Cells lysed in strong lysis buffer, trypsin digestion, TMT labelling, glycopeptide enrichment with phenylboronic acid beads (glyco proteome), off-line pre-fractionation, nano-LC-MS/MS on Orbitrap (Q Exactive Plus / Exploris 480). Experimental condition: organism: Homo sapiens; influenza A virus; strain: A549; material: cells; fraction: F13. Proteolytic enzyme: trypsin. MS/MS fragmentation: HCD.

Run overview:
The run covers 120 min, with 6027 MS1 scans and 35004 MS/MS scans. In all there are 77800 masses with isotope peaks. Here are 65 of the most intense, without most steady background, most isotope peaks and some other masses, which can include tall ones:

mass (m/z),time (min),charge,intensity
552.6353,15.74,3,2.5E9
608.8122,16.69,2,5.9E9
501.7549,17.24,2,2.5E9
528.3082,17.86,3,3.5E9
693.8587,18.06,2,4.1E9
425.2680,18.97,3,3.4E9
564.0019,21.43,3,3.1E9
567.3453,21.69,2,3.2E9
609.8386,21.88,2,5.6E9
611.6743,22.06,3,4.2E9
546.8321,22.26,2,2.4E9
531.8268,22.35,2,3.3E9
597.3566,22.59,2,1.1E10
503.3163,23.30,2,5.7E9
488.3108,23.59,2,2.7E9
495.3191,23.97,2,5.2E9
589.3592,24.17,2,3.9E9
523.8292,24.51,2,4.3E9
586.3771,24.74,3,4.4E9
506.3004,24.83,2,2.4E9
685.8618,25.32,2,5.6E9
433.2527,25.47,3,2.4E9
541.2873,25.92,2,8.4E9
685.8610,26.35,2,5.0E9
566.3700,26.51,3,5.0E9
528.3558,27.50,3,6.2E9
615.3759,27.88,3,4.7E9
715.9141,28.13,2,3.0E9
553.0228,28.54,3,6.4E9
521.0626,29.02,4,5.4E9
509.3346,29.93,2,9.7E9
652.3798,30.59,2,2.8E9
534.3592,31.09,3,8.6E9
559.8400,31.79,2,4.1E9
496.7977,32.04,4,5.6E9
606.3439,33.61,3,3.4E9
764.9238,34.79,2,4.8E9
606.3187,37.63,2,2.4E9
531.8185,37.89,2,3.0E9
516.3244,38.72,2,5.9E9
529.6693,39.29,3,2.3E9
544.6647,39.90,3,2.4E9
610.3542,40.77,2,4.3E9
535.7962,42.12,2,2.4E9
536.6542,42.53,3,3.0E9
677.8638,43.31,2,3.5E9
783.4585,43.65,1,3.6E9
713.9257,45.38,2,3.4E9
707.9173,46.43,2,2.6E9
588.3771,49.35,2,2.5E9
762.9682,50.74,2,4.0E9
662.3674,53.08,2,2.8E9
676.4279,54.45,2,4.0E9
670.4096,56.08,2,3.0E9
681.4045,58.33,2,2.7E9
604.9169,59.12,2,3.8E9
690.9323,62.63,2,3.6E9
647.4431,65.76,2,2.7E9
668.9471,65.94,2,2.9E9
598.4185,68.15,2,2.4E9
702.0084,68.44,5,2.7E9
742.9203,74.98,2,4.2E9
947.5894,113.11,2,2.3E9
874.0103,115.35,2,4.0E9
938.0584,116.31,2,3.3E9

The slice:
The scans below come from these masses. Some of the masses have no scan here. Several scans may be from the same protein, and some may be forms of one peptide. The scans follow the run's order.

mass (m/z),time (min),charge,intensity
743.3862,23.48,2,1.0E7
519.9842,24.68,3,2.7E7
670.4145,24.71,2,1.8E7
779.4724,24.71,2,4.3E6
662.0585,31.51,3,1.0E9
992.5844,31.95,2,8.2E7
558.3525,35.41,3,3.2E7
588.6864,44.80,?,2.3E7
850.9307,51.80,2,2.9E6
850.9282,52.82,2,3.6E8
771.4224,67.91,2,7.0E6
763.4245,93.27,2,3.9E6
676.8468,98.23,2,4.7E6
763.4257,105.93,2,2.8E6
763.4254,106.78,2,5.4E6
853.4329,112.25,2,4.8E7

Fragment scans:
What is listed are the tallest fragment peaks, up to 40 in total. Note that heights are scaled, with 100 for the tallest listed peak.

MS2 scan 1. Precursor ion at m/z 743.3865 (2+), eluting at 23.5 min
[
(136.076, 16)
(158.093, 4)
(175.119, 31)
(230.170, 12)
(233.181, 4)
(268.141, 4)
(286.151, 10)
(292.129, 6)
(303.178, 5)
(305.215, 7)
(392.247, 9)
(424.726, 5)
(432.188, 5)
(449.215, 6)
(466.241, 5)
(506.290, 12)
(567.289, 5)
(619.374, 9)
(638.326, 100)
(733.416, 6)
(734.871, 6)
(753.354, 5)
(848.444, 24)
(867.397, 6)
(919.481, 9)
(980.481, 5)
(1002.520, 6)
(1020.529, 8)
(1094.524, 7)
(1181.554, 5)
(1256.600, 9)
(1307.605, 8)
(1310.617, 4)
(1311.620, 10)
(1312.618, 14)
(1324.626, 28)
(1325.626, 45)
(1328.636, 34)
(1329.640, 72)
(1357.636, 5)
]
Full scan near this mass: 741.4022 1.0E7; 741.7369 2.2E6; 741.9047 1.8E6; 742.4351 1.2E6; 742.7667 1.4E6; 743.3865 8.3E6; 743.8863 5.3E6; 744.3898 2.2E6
Peptide call: (+304.21)-SNLNDATYQR
Confidence in the match: confident
Labelled peaks:
Y immonium 136.076
y1-NH3 158.093
y1 175.119
y2-NH3 286.151
int(YQ) 292.129
y2 303.178
tag ion 305.215
b1 392.247
y3-NH3 449.215
y3 466.241
b2 506.290
y4 567.289
b3 619.374
y5 638.326
b4 733.416
p-NH3²⁺ 734.871
y6 753.354
b5 848.444
y7 867.397
b6 919.481
y8 980.481
b7-H2O 1002.520
b7 1020.529
y9 1094.524

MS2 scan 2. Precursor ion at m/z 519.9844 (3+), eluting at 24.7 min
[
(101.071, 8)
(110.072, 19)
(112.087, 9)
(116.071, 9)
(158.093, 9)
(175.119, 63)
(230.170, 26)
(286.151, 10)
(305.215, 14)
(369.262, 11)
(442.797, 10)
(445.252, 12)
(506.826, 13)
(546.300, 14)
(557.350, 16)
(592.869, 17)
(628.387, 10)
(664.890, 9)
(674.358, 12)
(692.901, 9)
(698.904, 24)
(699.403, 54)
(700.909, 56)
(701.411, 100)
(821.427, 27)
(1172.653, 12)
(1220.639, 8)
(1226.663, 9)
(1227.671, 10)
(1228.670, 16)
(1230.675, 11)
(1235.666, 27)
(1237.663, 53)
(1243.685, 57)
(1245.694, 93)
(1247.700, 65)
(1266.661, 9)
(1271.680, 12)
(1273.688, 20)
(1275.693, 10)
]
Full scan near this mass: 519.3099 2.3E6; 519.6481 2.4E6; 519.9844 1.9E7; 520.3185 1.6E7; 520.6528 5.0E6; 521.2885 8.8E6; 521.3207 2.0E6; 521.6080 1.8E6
Peptide call: (+304.21)-K(+304.21)FQTAAQR
Confidence in the match: confident
Labelled peaks:
Q immonium 101.071
R-NH3 immonium 112.087
y1-NH3 158.093
y1 175.119
y2-NH3 286.151
tag ion 305.215
b1²⁺ 369.262
b2²⁺ 442.797
y4 445.252
b3²⁺ 506.826
y5 546.300
b4²⁺ 557.350
b5²⁺ 592.869
b6²⁺ 628.387
y6 674.358
y7 821.427

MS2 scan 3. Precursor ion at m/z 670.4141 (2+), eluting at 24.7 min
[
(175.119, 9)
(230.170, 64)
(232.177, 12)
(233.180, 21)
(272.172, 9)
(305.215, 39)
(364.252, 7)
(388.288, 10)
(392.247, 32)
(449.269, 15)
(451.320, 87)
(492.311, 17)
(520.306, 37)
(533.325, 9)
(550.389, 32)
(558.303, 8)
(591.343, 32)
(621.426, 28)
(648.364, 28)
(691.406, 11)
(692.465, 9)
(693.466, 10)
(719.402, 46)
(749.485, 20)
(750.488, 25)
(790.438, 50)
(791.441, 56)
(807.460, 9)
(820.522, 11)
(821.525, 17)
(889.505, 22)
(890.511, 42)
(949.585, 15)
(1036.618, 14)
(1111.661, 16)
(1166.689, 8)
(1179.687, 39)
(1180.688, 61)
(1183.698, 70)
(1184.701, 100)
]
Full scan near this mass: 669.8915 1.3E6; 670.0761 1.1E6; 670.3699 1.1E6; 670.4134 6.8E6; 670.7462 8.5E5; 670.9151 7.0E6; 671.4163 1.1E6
Peptide call: (+304.21)-SGAAGAAVK(+304.21)
Confidence in the match: confident
Labelled peaks:
tag ion 305.215
a1 364.252
b1 392.247
b2 449.269
y1 451.320
a3 492.311
b3 520.306
y2 550.389
b4 591.343
y3 621.426
b5 648.364
a6 691.406
y4 692.465
b6 719.402
y5 749.485
b7 790.438
y6 820.522
b8 889.505

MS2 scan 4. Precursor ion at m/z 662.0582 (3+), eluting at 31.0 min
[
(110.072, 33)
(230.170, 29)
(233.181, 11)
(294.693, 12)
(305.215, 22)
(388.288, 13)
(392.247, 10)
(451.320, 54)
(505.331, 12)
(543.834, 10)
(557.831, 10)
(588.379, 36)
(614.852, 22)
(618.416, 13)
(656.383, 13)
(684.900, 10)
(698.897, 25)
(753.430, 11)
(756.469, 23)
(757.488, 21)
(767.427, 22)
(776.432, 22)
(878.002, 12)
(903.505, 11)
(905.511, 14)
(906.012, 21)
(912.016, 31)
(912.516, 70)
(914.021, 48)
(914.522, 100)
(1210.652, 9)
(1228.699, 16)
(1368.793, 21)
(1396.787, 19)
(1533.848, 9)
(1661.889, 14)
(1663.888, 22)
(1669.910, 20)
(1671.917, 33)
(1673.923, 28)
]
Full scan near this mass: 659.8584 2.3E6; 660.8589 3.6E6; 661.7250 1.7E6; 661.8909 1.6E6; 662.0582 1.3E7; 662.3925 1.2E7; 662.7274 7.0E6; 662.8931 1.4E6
Peptide call: (+304.21)-SLIRPNENPAHK(+304.21)
Confidence in the match: likely
Close rivals: (+304.21)-SIIRPNENPAHK(+304.21) [unlikely]
The I/L forms fit the peaks equally well.
Labelled peaks (top candidate):
H immonium 110.072
y2²⁺ 294.693
tag ion 305.215
b1 392.247
y1 451.320
b2 505.331
b7²⁺ 557.831
y2 588.379
b8²⁺ 614.852
b3 618.416
p-NH3³⁺ 656.383
b10²⁺ 698.897
y4 756.469
b4-NH3 757.488
b11²⁺ 767.427
y8 1210.652
b8 1228.699
a10 1368.793
b10 1396.787
b11 1533.848

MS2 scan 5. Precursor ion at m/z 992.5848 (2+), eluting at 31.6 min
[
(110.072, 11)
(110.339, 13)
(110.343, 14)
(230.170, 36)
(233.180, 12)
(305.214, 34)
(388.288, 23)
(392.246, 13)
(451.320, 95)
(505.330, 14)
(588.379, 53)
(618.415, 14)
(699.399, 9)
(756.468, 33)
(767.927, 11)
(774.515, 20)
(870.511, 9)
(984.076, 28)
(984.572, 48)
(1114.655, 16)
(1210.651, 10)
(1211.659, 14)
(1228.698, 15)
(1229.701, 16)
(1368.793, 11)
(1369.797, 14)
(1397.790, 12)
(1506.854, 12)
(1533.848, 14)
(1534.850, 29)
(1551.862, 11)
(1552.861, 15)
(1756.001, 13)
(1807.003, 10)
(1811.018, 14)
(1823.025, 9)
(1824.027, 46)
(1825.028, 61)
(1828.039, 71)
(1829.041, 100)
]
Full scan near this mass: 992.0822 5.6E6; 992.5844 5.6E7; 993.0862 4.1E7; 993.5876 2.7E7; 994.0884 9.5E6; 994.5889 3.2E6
Peptide call: (+304.21)-SLIRPNENPAHK(+304.21)
Confidence in the match: likely
Close rivals: (+304.21)-SIIRPNENPAHK(+304.21) [unlikely]
The I/L forms fit the peaks equally well.
Labelled peaks (top candidate):
H immonium 110.072
tag ion 305.214
b1 392.246
y1 451.320
b2 505.330
y2 588.379
b3 618.415
y4 756.468
b4 774.515
y5 870.511
p-NH3²⁺ 984.076
p-NH3²⁺ 13C 984.572
b7 1114.655
y8 1210.651
b8-NH3 1211.659
b8 1228.698
b8 13C 1229.701
b11 1533.848

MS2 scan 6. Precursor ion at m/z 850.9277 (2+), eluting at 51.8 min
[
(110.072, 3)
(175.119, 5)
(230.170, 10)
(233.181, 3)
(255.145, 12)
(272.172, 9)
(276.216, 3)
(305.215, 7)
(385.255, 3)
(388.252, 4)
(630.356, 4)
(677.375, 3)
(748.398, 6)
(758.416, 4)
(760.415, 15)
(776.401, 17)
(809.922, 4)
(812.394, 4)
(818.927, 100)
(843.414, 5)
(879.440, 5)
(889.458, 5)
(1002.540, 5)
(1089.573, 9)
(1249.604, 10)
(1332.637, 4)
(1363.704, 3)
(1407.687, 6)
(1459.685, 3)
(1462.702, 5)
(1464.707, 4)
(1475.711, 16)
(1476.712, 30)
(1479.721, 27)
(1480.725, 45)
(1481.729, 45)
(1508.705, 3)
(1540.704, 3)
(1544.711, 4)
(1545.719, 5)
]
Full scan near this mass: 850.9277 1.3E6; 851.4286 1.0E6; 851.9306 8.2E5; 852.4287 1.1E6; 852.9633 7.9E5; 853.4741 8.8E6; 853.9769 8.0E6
Peptide call: (+304.21)-M(+15.99)C(+57.02)SLMQGSTLPR
Confidence in the match: confident
Labelled peaks:
y1 175.119
y2-NH3 255.145
y2 272.172
tag ion 305.215
y3 385.255
y6 630.356
b4-CH4SO 748.398
y7 758.416
b4 812.394
p-CH4SO²⁺ 818.927
b5-CH4SO 879.440
y8 889.458
y9 1002.540
y10 1089.573
y11 1249.604

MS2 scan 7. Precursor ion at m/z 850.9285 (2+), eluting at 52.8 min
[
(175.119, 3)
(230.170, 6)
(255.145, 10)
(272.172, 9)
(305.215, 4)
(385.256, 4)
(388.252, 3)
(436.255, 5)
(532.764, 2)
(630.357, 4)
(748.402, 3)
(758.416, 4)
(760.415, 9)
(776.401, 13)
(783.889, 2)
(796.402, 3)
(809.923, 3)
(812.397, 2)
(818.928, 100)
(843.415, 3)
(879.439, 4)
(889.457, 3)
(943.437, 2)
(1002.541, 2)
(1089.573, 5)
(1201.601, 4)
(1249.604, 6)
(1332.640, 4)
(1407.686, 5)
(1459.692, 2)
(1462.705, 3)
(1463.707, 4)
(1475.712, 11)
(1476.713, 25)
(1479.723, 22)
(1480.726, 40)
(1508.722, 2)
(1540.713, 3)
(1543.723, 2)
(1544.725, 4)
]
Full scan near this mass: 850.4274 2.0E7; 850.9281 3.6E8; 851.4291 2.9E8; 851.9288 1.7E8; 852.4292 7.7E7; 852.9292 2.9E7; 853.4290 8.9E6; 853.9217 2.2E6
The same precursor as scan 6. The peaks in common include that scan's y2, y3, y6, y7, y8, y9, y10 and y11.
Peptide call: (+304.21)-M(+15.99)C(+57.02)SLMQGSTLPR
Confidence in the match: confident
Labelled peaks:
y1 175.119
y2-NH3 255.145
y2 272.172
tag ion 305.215
y3 385.256
y6 630.357
b4-CH4SO 748.402
y7 758.416
b4 812.397
p-CH4SO²⁺ 818.928
b5-CH4SO 879.439
y8 889.457
b5 943.437
y9 1002.541
y10 1089.573
y11 1249.604
b11-H2O 1508.722

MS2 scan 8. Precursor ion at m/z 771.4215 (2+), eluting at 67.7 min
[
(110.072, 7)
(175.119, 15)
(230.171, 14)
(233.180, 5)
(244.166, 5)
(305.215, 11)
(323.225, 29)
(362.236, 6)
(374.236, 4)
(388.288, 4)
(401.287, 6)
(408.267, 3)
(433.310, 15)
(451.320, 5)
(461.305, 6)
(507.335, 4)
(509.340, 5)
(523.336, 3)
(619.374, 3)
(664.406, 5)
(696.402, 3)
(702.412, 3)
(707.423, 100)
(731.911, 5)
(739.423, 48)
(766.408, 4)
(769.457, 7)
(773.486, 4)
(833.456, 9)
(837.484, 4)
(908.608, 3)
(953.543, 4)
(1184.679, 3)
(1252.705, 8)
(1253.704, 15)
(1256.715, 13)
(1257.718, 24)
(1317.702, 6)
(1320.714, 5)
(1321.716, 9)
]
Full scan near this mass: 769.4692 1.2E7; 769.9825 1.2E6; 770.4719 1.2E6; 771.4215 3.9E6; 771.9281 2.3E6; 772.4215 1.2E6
Peptide call: (+304.21)-GVGTM(+15.99)VM(+15.99)ELIR
Confidence in the match: probable
Labelled peaks:
y1 175.119
tag ion 305.215
b1 362.236
y3 401.287
a2 433.310
b2 461.305
b4 619.374
b5-CH4SO 702.412
p-CH4SO²⁺ 739.423
b5 766.408

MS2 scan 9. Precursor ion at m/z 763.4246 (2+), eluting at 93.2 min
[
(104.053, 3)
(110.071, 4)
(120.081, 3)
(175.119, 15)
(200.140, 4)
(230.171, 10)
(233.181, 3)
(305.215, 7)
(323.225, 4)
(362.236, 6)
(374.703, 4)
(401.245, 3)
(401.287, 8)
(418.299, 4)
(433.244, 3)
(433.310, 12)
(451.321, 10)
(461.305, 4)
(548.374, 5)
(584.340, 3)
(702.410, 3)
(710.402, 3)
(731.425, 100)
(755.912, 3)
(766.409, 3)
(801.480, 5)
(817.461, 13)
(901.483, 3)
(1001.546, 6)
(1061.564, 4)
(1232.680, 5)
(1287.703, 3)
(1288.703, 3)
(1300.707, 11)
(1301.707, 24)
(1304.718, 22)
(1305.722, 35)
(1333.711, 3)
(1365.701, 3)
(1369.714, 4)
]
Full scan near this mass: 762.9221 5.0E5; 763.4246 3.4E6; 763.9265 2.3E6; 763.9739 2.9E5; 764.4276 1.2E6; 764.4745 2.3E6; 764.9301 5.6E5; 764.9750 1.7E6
Compared with scan 8, this peptide measures about 15.99 Da lighter. Recurring here: that scan's b1, b2, b5, y1 and y3.
Peptide call: (+304.21)-GVGTM(+15.99)VMELIR
Confidence in the match: probable
Labelled peaks:
M immonium 104.053
y1 175.119
tag ion 305.215
b1 362.236
y3 401.287
a2 433.310
b2 461.305
b5-CH4SO 702.410
p-CH4SO²⁺ 731.425
b5 766.409
b6-CH4SO 801.480
y9-CH4SO 1001.546
b8-CH4SO 1061.564
b10-H2O 1333.711

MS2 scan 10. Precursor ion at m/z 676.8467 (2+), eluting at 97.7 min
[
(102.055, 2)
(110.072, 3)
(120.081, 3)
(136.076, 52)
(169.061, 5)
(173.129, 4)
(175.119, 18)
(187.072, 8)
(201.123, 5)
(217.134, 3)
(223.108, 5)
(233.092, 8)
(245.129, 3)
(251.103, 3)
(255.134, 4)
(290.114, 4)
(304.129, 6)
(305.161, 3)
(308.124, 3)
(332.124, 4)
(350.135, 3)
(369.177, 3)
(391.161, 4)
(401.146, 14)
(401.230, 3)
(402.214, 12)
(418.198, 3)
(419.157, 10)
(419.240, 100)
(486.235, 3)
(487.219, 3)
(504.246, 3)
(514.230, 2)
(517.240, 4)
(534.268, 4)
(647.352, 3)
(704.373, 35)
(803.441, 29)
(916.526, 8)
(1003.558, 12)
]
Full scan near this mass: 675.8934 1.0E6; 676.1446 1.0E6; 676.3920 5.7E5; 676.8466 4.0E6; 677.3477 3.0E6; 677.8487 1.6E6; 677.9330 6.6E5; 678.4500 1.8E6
Peptide call: EGYSLVGIDPFR
Confidence in the match: possible
Close rivals: EGYSLVGLDPFR [possible]
The I/L forms fit the peaks equally well.
Labelled peaks (top candidate):
a1 102.055
F immonium 120.081
Y immonium 136.076
b2-H2O 169.061
int(SL-CO) 173.129
y1 175.119
b2 187.072
int(SL) 201.123
int(PF-CO) 217.134
int(YS-CO) 223.108
int(YS-H2O) 233.092
int(PF) 245.129
int(YS) 251.103
int(GYS-H2O) 290.114
y2-NH3 305.161
int(GYS) 308.124
b3-H2O 332.124
b3 350.135
y3-H2O 401.230
y3-NH3 402.214
b4-H2O 419.157
y3 419.240
y4-NH3 517.240
y4 534.268
y5 647.352
y6 704.373
y7 803.441
y8 916.526
y9 1003.558

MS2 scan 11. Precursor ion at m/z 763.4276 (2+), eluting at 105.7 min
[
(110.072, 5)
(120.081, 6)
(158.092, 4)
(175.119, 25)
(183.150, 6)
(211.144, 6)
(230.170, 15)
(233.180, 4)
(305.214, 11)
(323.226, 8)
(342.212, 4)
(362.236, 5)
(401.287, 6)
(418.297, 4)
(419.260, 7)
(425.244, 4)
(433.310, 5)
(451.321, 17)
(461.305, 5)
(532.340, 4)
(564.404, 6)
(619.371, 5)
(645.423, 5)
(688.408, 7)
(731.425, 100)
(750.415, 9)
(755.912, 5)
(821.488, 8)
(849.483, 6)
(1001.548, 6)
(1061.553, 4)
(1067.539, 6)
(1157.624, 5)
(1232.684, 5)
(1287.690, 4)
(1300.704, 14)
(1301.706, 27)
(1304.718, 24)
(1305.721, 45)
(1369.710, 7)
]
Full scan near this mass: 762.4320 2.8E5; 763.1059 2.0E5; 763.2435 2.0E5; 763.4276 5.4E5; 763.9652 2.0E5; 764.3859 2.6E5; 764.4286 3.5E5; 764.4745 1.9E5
Same precursor as scan 9, but 12 min later. A modification may sit on another residue here, which would move the fragments between the two sites. Shared peaks include that scan's b1, b2, y1 and y3.
Peptide call: (+304.21)-GVGTMVM(+15.99)ELIR
Confidence in the match: confident
Labelled peaks:
y1-NH3 158.092
y1 175.119
tag ion 305.214
b1 362.236
y3 401.287
a2 433.310
b2 461.305
b4 619.371
p-CH4SO²⁺ 731.425
b5 750.415
a6 821.488
b6 849.483
y9-CH4SO 1001.548

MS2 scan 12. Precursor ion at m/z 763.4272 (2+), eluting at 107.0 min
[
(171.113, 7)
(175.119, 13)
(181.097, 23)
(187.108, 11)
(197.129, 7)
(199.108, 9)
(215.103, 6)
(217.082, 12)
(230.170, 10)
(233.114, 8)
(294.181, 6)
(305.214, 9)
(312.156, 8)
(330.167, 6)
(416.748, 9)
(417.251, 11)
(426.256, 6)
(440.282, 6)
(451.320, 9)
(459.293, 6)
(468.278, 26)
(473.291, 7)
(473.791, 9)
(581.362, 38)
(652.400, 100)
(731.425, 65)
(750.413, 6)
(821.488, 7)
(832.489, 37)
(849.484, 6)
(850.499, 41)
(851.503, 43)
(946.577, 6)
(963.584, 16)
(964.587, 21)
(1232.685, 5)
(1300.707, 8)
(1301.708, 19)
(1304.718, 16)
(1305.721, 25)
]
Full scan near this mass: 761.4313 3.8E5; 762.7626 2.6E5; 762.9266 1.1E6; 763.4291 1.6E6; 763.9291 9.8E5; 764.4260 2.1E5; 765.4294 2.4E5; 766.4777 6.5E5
The same precursor as scan 11. Recurring here: scan 11's b5, b6 and y1.
Peptide call: (+304.21)-GVGTMVM(+15.99)ELIR
Confidence in the match: probable
Labelled peaks:
y1 175.119
tag ion 305.214
p-CH4SO²⁺ 731.425
b5 750.413
a6 821.488
b6 849.484

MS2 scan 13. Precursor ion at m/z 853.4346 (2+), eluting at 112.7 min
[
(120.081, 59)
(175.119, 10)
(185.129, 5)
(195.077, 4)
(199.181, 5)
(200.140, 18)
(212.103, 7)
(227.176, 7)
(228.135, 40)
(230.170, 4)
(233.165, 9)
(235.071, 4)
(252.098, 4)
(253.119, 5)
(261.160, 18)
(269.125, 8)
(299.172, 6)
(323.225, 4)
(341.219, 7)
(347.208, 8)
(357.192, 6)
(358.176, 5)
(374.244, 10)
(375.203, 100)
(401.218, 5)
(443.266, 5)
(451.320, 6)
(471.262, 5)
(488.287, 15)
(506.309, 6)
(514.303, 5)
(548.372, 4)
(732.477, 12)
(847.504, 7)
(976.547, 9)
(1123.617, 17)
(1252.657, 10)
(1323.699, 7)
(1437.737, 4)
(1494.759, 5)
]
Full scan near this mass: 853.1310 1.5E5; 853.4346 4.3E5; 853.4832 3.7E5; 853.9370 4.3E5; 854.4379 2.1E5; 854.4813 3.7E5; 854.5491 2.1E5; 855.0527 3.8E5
Peptide call: NPGNAEFEDLIFLAR
Confidence in the match: confident
Labelled peaks:
F immonium 120.081
y1 175.119
b2-NH3 195.077
b2 212.103
b3-NH3 252.098
b3 269.125
int(LIF) 374.244
y4 506.309
y6 732.477
y7 847.504
y8 976.547
y9 1123.617
y10 1252.657
y11 1323.699
y12 1437.737
y13 1494.759

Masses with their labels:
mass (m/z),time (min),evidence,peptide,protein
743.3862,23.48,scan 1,(+304.21)-SNLNDATYQR,Nucleoprotein (A0A516TQ93)
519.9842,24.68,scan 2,(+304.21)-K(+304.21)FQTAAQR,Nucleoprotein (A0A516TQ93)
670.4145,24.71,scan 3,(+304.21)-SGAAGAAVK(+304.21),Nucleoprotein (A0A516TQ93)
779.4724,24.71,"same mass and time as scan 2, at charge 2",(+304.21)-K(+304.21)FQTAAQR,Nucleoprotein (A0A516TQ93)
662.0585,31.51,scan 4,(+304.21)-SLIRPNENPAHK(+304.21) (I or L uncertain),Nucleoprotein (A0A516TQ93)
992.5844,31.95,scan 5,(+304.21)-SLIRPNENPAHK(+304.21) (I or L uncertain),Nucleoprotein (A0A516TQ93)
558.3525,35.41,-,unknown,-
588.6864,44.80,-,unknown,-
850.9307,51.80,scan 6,(+304.21)-M(+15.99)C(+57.02)SLMQGSTLPR,Nucleoprotein (A0A516TQ93)
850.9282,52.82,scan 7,(+304.21)-M(+15.99)C(+57.02)SLMQGSTLPR,Nucleoprotein (A0A516TQ93)
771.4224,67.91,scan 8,(+304.21)-GVGTM(+15.99)VM(+15.99)ELIR,Nucleoprotein (A0A516TQ93)
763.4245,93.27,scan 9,(+304.21)-GVGTM(+15.99)VMELIR,Nucleoprotein (A0A516TQ93)
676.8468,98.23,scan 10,EGYSLVGIDPFR (I or L uncertain),Nucleoprotein (A0A516TQ93)
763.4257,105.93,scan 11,(+304.21)-GVGTMVM(+15.99)ELIR,Nucleoprotein (A0A516TQ93)
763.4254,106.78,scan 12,(+304.21)-GVGTMVM(+15.99)ELIR,Nucleoprotein (A0A516TQ93)
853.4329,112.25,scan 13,NPGNAEFEDLIFLAR,Nucleoprotein (A0A516TQ93)

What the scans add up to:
- Scans 1, 2, 3, 4, 5, 6, 7, 8, 9, 10, 11, 12 and 13: 8 peptides of Nucleoprotein (NP, A0A516TQ93, Influenza A virus). These scans cover residues 141-150, 163-174, 176-195, 229-236, 247-261, 294-305 and 314-325 of its 498 residues.